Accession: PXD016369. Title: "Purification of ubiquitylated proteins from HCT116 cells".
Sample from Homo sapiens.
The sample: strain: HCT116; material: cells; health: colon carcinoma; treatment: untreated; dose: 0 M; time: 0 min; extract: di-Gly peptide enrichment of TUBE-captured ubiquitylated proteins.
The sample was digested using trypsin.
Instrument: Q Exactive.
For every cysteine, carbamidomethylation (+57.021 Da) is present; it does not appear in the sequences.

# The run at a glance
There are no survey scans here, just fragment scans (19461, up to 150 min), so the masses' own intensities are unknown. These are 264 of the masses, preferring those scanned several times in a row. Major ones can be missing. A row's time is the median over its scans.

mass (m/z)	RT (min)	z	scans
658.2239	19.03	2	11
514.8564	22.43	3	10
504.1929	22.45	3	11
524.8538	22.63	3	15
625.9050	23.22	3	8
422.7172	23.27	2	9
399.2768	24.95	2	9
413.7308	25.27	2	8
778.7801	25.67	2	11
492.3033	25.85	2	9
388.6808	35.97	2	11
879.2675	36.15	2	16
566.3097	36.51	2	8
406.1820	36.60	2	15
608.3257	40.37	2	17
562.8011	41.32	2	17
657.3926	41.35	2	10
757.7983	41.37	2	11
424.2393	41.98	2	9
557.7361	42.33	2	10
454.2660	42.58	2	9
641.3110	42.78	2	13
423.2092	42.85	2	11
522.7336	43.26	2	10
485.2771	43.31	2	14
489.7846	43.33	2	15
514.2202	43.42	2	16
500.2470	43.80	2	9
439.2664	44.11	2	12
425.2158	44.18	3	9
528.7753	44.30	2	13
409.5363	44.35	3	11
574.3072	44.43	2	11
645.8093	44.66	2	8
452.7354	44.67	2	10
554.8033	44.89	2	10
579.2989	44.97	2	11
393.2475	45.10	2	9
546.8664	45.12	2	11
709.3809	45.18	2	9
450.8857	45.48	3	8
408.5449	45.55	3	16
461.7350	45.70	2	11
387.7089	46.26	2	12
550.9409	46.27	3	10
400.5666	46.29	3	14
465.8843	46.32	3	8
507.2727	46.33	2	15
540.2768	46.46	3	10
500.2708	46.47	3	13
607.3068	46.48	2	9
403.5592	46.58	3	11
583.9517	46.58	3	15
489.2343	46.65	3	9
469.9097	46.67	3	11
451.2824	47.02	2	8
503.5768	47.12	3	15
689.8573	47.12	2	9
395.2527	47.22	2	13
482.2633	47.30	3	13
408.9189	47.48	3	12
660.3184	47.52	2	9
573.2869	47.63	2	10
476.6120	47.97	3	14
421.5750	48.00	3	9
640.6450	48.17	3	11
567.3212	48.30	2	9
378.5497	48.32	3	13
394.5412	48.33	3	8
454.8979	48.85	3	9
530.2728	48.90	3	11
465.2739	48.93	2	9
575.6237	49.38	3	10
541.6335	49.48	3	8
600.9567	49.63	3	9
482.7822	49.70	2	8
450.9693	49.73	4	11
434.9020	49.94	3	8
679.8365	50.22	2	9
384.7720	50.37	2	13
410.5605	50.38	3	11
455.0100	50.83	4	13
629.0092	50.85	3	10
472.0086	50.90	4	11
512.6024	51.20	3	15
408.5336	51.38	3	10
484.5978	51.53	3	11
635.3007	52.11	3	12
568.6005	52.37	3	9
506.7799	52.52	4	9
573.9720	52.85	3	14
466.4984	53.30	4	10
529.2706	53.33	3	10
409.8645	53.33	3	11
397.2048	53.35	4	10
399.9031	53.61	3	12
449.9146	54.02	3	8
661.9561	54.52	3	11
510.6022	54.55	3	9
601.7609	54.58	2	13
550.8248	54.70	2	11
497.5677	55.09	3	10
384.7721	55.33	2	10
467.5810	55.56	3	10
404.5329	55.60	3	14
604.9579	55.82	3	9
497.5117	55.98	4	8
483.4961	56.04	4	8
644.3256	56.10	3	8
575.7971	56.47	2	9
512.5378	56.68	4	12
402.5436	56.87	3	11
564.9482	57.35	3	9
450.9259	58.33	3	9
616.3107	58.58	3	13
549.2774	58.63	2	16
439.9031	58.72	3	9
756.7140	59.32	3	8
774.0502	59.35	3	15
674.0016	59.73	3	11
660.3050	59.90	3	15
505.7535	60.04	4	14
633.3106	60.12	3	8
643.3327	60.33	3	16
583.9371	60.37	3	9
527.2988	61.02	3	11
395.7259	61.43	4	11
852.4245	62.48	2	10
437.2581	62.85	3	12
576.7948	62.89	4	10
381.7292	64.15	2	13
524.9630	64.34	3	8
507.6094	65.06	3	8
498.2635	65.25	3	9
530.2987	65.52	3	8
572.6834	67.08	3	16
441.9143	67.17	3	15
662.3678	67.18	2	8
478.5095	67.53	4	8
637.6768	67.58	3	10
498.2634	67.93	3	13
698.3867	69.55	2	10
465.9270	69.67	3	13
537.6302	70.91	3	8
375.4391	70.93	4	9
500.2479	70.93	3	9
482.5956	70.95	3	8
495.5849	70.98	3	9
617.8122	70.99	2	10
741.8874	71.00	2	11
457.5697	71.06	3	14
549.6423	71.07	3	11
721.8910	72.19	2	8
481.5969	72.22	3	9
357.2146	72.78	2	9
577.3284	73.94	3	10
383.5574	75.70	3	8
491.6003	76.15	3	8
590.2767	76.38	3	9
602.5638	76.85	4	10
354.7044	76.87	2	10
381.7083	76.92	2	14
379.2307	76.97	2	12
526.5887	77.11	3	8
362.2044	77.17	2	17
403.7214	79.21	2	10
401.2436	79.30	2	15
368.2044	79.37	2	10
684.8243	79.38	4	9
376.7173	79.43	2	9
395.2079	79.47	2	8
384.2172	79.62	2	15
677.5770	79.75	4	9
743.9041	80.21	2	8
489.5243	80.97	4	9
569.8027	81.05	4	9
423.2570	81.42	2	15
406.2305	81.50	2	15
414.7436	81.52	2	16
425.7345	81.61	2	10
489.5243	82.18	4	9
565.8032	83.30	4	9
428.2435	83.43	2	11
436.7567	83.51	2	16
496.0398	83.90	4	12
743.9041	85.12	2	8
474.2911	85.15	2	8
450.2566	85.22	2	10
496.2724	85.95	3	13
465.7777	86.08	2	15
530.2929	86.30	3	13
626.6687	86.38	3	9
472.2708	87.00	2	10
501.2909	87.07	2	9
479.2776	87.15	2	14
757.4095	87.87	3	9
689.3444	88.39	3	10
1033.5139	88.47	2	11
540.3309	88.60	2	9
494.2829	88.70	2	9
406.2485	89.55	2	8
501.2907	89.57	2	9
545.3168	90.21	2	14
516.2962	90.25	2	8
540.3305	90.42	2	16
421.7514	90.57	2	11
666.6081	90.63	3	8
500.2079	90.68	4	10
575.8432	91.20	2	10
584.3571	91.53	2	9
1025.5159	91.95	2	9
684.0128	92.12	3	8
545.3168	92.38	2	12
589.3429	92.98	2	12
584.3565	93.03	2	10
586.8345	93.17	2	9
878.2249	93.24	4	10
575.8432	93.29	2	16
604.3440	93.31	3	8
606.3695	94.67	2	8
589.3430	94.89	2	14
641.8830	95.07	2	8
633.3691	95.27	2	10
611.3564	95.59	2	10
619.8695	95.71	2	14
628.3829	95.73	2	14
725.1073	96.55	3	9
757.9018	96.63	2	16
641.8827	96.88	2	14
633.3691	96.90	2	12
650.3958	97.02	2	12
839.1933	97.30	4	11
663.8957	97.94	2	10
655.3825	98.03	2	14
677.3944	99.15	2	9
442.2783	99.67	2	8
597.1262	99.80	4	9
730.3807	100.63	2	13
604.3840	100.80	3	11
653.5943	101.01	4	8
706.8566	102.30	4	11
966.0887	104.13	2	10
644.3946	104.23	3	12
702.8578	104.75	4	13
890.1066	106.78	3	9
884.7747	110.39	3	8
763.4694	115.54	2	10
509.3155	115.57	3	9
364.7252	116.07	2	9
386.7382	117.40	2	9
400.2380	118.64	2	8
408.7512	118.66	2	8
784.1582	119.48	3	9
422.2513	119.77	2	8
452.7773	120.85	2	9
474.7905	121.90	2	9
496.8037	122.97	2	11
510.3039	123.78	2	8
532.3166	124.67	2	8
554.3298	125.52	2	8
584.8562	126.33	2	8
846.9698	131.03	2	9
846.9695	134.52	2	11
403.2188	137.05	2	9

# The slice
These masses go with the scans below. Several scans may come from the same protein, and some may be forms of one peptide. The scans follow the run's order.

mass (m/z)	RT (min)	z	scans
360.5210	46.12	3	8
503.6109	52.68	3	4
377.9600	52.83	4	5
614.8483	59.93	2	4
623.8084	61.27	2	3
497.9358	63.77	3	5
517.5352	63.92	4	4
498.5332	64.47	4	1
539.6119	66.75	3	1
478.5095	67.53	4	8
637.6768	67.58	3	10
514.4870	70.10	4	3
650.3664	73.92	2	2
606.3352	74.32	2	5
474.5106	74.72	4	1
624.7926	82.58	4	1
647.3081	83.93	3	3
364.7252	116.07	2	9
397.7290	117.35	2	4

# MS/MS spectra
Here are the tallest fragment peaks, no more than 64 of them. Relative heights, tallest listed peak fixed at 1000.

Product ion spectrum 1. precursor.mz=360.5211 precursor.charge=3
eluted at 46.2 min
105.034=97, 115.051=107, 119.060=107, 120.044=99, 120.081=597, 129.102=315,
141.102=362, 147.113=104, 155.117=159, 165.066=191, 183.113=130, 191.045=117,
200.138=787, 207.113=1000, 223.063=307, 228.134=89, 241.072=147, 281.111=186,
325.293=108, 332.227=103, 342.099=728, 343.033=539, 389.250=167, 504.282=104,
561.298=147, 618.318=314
Top hit: NISFNDK[GG]K (0.99)
Fragment annotation:
147.113  y1
389.250  y2
504.282  y3
618.318  y4
228.134  b2
129.102  y1-H2O
200.138  a2
120.081  imm(F)

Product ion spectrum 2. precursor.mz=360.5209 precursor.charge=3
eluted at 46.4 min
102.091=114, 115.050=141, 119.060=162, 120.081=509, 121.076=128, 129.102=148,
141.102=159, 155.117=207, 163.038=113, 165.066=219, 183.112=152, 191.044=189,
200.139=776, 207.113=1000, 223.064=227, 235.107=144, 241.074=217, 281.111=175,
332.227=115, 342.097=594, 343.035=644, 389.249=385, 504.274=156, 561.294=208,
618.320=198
The same precursor as scan 1 and at about the same time. The peaks in common include that scan's y2, y3 and y4.
Top hit: NISFNDK[GG]K (0.85)
Fragment annotation:
389.249  y2
504.274  y3
618.320  y4
129.102  y1-H2O
200.139  a2
120.081  imm(F)

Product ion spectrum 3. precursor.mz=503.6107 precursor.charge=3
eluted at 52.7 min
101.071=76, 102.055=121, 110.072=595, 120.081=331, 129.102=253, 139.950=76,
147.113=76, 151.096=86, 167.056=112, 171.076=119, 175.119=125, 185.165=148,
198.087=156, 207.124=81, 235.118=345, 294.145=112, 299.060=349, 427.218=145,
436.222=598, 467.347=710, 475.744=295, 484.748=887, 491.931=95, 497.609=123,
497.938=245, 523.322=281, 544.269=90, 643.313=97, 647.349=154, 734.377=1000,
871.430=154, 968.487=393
Top hit: QSLVLPHSTK[GG]ER (0.90)
Fragment annotation:
175.119  y1
647.349  y4
734.377  y5
871.430  y6
436.222  y6++
968.487  y7
484.748  y7++
427.218  y6-H2O++
475.744  y7-H2O++
198.087  b2-H2O
523.322  b5-H2O
101.071  a1
497.609  precursor-H2O+++
497.938  precursor-NH3+++
207.124  PH-CO internal
235.118  PH internal
102.055  imm(E)
110.072  imm(H)

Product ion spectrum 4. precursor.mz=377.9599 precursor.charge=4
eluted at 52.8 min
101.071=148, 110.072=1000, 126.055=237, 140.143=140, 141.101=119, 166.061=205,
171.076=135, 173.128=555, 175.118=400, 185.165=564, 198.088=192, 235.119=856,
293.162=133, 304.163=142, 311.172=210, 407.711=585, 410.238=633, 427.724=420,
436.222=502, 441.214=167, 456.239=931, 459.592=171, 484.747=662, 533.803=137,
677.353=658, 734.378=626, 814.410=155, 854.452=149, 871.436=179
The same neutral mass as scan 3, in a different charge state and at about the same time. Shared peaks include that scan's y1, y5, y6, y6++ and y7++.
Top hit: QSLVLPHSTK[GG]ER (0.90)
Fragment annotation:
175.118  y1
304.163  y2
734.378  y5
871.436  y6
436.222  y6++
484.747  y7++
198.088  b2-H2O
311.172  b3-H2O
410.238  b4-H2O
101.071  a1
235.119  PH internal
110.072  imm(H)

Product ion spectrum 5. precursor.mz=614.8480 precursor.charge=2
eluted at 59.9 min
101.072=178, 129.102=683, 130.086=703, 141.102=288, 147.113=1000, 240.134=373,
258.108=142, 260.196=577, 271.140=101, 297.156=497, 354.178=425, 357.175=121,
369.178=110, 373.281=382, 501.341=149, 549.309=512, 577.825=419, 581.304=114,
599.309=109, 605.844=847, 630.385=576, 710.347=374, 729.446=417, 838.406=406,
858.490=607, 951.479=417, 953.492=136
Top hit: QK[GG]EVEQLIK (0.99)
Fragment annotation:
147.113  y1
260.196  y2
373.281  y3
501.341  y4
630.385  y5
729.446  y6
858.490  y7
599.309  b4
129.102  y1-H2O
130.086  y1-NH3
354.178  b2-NH3
581.304  b4-H2O
710.347  b5-H2O
838.406  b6-H2O
951.479  b7-H2O
101.072  a1
605.844  precursor-H2O++
258.108  EQ internal
357.175  VEQ internal

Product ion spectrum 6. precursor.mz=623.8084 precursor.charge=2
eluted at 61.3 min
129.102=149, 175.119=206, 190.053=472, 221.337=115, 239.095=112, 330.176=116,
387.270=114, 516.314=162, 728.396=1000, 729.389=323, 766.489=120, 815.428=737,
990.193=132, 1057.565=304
Top hit: [Acetyl]-M[Oxidation]K[GG]SPDEVLR (0.99)
Fragment annotation:
175.119  y1
387.270  y3
516.314  y4
728.396  y6
815.428  y7
1057.565  y8
190.053  b1
330.176  K[GG]S internal

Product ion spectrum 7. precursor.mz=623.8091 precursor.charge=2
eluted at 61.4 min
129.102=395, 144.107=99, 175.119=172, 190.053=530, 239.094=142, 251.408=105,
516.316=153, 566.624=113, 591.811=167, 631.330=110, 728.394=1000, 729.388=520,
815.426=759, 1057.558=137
Same precursor as scan 6 and at about the same time. The peaks in common include that scan's b1, y1, y4, y6, y7 and y8.
Top hit: [Acetyl]-M[Oxidation]K[GG]SPDEVLR (0.99)
Fragment annotation:
175.119  y1
516.316  y4
728.394  y6
815.426  y7
1057.558  y8
190.053  b1
591.811  precursor-CH4SO++

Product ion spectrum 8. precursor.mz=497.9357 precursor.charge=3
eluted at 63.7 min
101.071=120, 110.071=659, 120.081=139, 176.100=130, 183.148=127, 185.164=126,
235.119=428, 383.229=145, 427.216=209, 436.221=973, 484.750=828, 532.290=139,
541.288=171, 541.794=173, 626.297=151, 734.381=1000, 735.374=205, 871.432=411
Relative to scan 3, this peptide measures about 17.03 Da lighter. Recurring here: scan 3's y5, y6, y6++ and y7++.
Top hit: [Gln->pyro-Glu]-QSLVLPHSTK[GG]ER (0.90)
Fragment annotation:
734.381  y5
871.432  y6
436.221  y6++
484.750  y7++
541.288  y8++
427.216  y6-H2O++
532.290  y8-H2O++
235.119  PH internal
101.071  imm(Q)
110.071  imm(H)
541.794  y8++ 13C

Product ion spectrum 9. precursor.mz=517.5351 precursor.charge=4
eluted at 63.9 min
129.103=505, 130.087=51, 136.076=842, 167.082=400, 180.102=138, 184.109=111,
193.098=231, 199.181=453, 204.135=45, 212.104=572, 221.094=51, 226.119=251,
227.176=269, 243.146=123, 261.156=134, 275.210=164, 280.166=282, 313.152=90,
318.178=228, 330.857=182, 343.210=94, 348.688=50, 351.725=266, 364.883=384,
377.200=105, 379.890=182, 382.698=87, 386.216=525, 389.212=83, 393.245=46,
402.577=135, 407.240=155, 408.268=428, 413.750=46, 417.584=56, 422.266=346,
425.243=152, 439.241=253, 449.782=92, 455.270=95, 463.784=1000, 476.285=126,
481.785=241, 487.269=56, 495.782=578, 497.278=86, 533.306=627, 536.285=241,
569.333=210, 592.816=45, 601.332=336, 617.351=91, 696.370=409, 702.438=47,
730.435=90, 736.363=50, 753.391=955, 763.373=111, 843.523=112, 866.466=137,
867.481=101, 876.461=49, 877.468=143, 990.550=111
Top hit: RFKGQILM[Oxidation]PNIGYGSNKK (0.99)
Fragment annotation:
275.210  y2
476.285  y4
533.306  y5
696.370  y6
348.688  y6++
753.391  y7
377.200  y7++
866.466  y8
617.351  b5
730.435  b6
843.523  b7
422.266  b7++
990.550  b8
495.782  b8++
330.857  b8+++
601.332  b10++
129.103  y1-H2O
130.087  y1-NH3
736.363  y7-NH3
413.750  b7-NH3++
487.269  b8-NH3++
592.816  b10-NH3++
702.438  a6
136.076  imm(Y)

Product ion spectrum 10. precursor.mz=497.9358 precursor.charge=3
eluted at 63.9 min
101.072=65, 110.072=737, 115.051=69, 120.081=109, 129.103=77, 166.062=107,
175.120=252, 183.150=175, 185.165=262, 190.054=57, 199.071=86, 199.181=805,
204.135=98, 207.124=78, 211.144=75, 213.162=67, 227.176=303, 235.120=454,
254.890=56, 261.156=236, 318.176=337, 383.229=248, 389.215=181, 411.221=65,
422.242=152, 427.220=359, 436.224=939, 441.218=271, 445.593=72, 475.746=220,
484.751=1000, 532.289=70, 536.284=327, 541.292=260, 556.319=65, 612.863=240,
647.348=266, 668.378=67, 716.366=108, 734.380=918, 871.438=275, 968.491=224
Same precursor as scan 8 and at about the same time. The peaks in common include that scan's y5, y6, y6++, y7++ and y8++.
Top hit: [Gln->pyro-Glu]-QSLVLPHSTK[GG]ER (0.99)
Fragment annotation:
175.120  y1
647.348  y4
734.380  y5
871.438  y6
436.224  y6++
968.491  y7
484.751  y7++
541.292  y8++
199.071  b2
411.221  b4
716.366  y5-H2O
427.220  y6-H2O++
475.746  y7-H2O++
532.289  y8-H2O++
383.229  a4
183.150  LP-CO internal
185.165  LV-CO internal
207.124  PH-CO internal
211.144  LP internal
213.162  LV internal
235.120  PH internal
101.072  imm(Q)
110.072  imm(H)

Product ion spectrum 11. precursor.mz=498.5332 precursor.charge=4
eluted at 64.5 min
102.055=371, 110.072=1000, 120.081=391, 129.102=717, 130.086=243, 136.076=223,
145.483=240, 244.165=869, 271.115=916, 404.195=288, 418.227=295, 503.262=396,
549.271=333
Top hit: KQM[Oxidation]VIDVLHPGK[GG]ATVPK (0.55)
Fragment annotation:
244.165  y2
404.195  b3
503.262  b4
129.102  y1-H2O
130.086  y1-NH3
120.081  b2-H2O++
110.072  imm(H)

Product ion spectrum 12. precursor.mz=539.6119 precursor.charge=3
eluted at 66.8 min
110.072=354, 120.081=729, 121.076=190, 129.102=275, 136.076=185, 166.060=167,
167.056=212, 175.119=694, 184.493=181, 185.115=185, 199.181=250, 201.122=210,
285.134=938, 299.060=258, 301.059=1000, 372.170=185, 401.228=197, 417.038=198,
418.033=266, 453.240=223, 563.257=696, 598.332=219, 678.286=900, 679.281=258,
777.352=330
Top hit: FHSILK[GG]VDCVER (0.99)
Fragment annotation:
175.119  y1
563.257  y4
678.286  y5
777.352  y6
285.134  b2
372.170  b3
598.332  b5
201.122  SI internal
110.072  imm(H)
120.081  imm(F)

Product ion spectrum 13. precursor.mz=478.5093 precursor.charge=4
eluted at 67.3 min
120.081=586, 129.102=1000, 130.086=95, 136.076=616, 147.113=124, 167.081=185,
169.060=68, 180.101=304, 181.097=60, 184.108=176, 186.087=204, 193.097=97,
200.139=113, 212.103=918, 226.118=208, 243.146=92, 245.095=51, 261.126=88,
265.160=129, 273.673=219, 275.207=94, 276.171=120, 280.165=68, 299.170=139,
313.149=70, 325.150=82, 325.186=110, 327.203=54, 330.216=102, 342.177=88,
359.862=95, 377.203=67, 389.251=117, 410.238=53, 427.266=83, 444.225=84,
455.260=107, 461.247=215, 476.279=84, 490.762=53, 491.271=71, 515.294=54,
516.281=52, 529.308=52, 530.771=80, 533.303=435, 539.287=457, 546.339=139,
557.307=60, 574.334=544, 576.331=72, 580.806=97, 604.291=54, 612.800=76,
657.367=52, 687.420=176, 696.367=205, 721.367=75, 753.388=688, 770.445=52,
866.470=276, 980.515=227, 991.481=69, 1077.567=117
Relative to scan 9, this peptide measures about 156.10 Da lighter. Shared peaks include scan 9's y2, y4, y5, y6, y7, y7++ and y8. Moved by the same mass: that scan's b5 to 461.247 (b4 here), b6 to 574.334 (b5 here), b7 to 687.420 (b6 here).
Top hit: FKGQILM[Oxidation]PNIGYGSNKK (0.99)
Fragment annotation:
147.113  y1
275.207  y2
389.251  y3
476.279  y4
533.303  y5
696.367  y6
753.388  y7
377.203  y7++
866.470  y8
980.515  y9
490.762  y9++
1077.567  y10
539.287  y10++
359.862  y10+++
612.800  y11++
276.171  b2
461.247  b4
574.334  b5
687.420  b6
129.102  y1-H2O
130.086  y1-NH3
515.294  y5-H2O
516.281  y5-NH3
530.771  y10-NH3++
580.806  y11-CH4SO++
604.291  y11-NH3++
444.225  b4-NH3
557.307  b5-NH3
546.339  a5
184.108  PN-CO internal
186.087  GQ internal
212.103  PN internal
243.146  NK internal
245.095  M[Oxidation]P internal
261.126  LM[Oxidation] internal
299.170  GQI internal
325.186  PNI internal
427.266  KGQI internal
120.081  imm(F)
136.076  imm(Y)

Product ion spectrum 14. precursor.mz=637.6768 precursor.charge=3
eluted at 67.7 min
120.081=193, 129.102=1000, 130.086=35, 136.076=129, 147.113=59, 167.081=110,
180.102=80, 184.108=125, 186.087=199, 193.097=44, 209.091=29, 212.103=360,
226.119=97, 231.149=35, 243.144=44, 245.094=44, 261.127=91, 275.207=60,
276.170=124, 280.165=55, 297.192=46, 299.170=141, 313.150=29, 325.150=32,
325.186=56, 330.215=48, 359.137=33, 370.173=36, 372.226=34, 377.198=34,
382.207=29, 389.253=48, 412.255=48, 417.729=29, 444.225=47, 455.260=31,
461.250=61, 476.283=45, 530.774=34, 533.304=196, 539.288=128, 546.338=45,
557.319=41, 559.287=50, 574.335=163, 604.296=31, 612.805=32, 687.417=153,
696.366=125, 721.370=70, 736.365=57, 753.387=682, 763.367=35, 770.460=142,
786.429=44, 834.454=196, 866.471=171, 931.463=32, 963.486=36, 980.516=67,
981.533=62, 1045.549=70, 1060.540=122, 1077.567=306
Same neutral mass as scan 13, in a different charge state and at about the same time. Recurring here: scan 13's y6, y7, y7++, y8, y9, y10, y10++ and y11++.
Top hit: FKGQILM[Oxidation]PNIGYGSNKK (0.99)
Fragment annotation:
147.113  y1
275.207  y2
389.253  y3
476.283  y4
533.304  y5
696.366  y6
753.387  y7
377.198  y7++
866.471  y8
980.516  y9
1077.567  y10
539.288  y10++
612.805  y11++
276.170  b2
461.250  b4
574.335  b5
687.417  b6
834.454  b7
417.729  b7++
1045.549  b9
129.102  y1-H2O
130.086  y1-NH3
372.226  y3-NH3
736.365  y7-NH3
963.486  y9-NH3
1060.540  y10-NH3
530.774  y10-NH3++
604.296  y11-NH3++
444.225  b4-NH3
770.460  b7-CH4SO
546.338  a5
184.108  PN-CO internal
186.087  GQ internal
212.103  PN internal
243.144  NK internal
245.094  M[Oxidation]P internal
261.127  LM[Oxidation] internal
299.170  GQI internal
325.186  PNI internal
359.137  M[Oxidation]PN internal
382.207  PNIG internal
412.255  GQIL internal
120.081  imm(F)
136.076  imm(Y)

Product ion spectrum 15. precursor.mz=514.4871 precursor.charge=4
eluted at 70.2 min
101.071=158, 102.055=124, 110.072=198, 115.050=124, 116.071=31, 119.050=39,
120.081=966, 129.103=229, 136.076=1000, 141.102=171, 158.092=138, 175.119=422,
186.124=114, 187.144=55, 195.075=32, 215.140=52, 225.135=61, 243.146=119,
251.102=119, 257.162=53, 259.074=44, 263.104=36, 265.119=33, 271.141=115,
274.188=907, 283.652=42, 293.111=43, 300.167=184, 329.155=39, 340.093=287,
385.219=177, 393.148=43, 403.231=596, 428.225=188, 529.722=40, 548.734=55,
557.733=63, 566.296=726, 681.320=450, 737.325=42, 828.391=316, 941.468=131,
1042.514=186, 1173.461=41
Top hit: GK[GG]QM[Oxidation]EDGHTLFDYEVR (0.98)
Fragment annotation:
175.119  y1
274.188  y2
403.231  y3
566.296  y4
283.652  y4++
681.320  y5
828.391  y6
941.468  y7
1042.514  y8
300.167  b2
428.225  b3
557.733  b9++
158.092  y1-NH3
257.162  y2-NH3
385.219  y3-H2O
548.734  b9-H2O++
187.144  TL-CO internal
215.140  TL internal
263.104  FD internal
265.119  YE-CO internal
293.111  YE internal
101.071  imm(Q)
102.055  imm(E)
110.072  imm(H)
120.081  imm(F)
136.076  imm(Y)

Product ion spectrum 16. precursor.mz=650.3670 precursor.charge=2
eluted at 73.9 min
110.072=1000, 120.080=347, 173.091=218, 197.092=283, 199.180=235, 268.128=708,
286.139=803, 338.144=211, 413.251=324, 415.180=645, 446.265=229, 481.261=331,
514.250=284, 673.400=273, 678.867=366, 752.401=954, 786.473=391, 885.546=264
Top hit: [Acetyl]-ATAEVLNIGK[GG]K (0.95) or [Acetyl]-ATAEVLNIGKK[GG] (0.05)
Localization is not certain.
Fragment annotation (first sequence):
446.265  y3
673.400  y5
786.473  y6
885.546  y7
286.139  b3
415.180  b4
514.250  b5
197.092  b2-H2O
268.128  b3-H2O
173.091  TA internal
413.251  IGK[GG] internal

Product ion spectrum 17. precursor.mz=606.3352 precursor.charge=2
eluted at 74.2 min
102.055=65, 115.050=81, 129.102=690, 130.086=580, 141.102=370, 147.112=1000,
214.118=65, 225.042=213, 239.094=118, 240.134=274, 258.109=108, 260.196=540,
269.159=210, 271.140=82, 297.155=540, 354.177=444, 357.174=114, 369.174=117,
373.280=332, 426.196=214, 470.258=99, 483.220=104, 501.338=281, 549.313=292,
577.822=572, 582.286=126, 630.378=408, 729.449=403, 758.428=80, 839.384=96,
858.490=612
Against scan 5, the neutral mass is about 17.03 Da lighter. The peaks in common include scan 5's y1, y2, y3, y4, y5, y6 and y7. Shifted by that mass: that scan's b4 to 582.286.
Top hit: [Gln->pyro-Glu]-QK[GG]EVEQLIK (0.99)
Fragment annotation:
147.112  y1
260.196  y2
373.280  y3
501.338  y4
630.378  y5
729.449  y6
858.490  y7
354.177  b2
483.220  b3
582.286  b4
839.384  b6
129.102  y1-H2O
130.086  y1-NH3
258.109  EQ internal
357.174  VEQ internal
470.258  VEQL internal
102.055  imm(E)

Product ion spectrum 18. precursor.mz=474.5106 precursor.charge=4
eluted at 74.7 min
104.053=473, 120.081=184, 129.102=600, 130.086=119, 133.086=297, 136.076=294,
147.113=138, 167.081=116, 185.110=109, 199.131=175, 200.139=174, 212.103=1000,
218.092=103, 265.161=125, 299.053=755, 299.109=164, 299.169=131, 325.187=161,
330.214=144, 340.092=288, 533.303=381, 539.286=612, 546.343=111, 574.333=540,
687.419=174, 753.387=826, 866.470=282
Relative to scan 13, the neutral mass is about 15.99 Da lighter. The peaks in common include that scan's b5, b6, y1, y5, y7, y8 and y10++.
Top hit: FKGQILMPNIGYGSNKK (0.90)
Fragment annotation:
147.113  y1
533.303  y5
753.387  y7
866.470  y8
539.286  y10++
574.333  b5
687.419  b6
129.102  y1-H2O
130.086  y1-NH3
212.103  PN internal
299.169  GQI internal
325.187  PNI internal
104.053  imm(M)
120.081  imm(F)
136.076  imm(Y)

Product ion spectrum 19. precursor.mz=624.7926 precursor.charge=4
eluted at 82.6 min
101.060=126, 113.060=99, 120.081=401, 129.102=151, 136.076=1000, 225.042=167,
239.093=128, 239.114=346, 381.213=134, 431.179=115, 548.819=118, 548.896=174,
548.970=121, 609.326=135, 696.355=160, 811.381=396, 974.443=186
Top hit: THFGGGK[GG]TTGFGM[Oxidation]IYDSLDYAK (0.90)
Fragment annotation:
381.213  y3
609.326  y5
696.355  y6
811.381  y7
974.443  y8
239.114  b2
129.102  y1-H2O
431.179  DSLD internal
120.081  imm(F)
136.076  imm(Y)

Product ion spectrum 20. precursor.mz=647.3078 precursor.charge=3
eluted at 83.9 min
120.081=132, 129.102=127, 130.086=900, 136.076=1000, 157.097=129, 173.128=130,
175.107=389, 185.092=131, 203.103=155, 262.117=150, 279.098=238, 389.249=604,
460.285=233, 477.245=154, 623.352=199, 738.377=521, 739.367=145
Top hit: TTGFGM[Oxidation]IYDSLDYAK[GG]K (0.90)
Fragment annotation:
389.249  y2
460.285  y3
623.352  y4
738.377  y5
203.103  b2
129.102  y1-H2O
130.086  y1-NH3
185.092  b2-H2O
175.107  a2
262.117  GFG internal
279.098  YD internal
477.245  YAK[GG] internal
120.081  imm(F)
136.076  imm(Y)

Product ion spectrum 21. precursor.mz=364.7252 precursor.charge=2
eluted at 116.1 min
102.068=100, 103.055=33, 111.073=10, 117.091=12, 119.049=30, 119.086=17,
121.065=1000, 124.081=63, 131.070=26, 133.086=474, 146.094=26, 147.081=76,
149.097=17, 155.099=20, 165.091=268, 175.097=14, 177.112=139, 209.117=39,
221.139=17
Top hit: unidentified

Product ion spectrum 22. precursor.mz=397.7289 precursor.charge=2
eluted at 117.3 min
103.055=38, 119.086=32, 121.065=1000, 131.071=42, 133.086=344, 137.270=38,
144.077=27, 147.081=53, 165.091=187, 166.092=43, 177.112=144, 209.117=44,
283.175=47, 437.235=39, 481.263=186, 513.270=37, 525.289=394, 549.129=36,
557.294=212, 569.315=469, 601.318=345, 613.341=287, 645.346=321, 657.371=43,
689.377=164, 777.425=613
Top hit: no peptide assigned

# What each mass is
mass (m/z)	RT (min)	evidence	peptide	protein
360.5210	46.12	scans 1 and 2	NISFNDK[GG]K	EZR (or a close relative)
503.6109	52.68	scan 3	QSLVLPHSTK[GG]ER	UHRF1
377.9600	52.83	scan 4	QSLVLPHSTK[GG]ER	UHRF1
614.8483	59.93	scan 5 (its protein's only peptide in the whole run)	QK[GG]EVEQLIK	PSMA4 (rests on one peptide)
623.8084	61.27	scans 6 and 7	[Acetyl]-M[Oxidation]K[GG]SPDEVLR	PHLDA2
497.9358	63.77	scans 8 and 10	[Gln->pyro-Glu]-QSLVLPHSTK[GG]ER	UHRF1
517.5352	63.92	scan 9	RFKGQILM[Oxidation]PNIGYGSNKK	RPL32
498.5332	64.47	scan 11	KQM[Oxidation]VIDVLHPGK[GG]ATVPK (uncertain)	RPS24, if the peptide is right
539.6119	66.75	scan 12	FHSILK[GG]VDCVER	PHLDA2
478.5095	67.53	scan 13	FKGQILM[Oxidation]PNIGYGSNKK	RPL32
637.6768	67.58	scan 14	FKGQILM[Oxidation]PNIGYGSNKK	RPL32
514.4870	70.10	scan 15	GK[GG]QM[Oxidation]EDGHTLFDYEVR	UHRF1
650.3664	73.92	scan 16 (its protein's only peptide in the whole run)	[Acetyl]-ATAEVLNIGK[GG]K (site uncertain)	PAICS (rests on one peptide)
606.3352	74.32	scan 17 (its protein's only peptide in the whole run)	[Gln->pyro-Glu]-QK[GG]EVEQLIK	PSMA4 (rests on one peptide)
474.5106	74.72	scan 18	FKGQILMPNIGYGSNKK	RPL32
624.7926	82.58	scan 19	THFGGGK[GG]TTGFGM[Oxidation]IYDSLDYAK	RPS24
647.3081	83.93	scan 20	TTGFGM[Oxidation]IYDSLDYAK[GG]K	RPS24
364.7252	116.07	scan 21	probably a PEG-type polymer or detergent, in a series 44.026 Da apart in neutral mass	-
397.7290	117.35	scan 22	probably a PEG-type polymer or detergent, in a series 44.026 Da apart in neutral mass	-

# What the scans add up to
- Scans 3, 4, 8, 10 and 15: 2 peptides of E3 ubiquitin-protein ligase UHRF1 (UHRF1, Q96T88). These scans cover residues 49-64 and 75-86 of its 793 residues.
- Scans 6, 7 and 12: 2 peptides of Pleckstrin homology-like domain family A member 2 (PHLDA2, Q53GA4). These scans cover residues 1-9 and 52-63 of its 152 residues.
- Scans 9, 13, 14 and 18: 2 peptides of Large ribosomal subunit protein eL32 (RPL32, P62910). These scans cover residues 48-65 of its 135 residues.
- Scans 19 and 20: 2 peptides of Small ribosomal subunit protein eS24 (RPS24, P62847). These scans cover residues 62-84 of its 133 residues. Scan 11 may belong here too.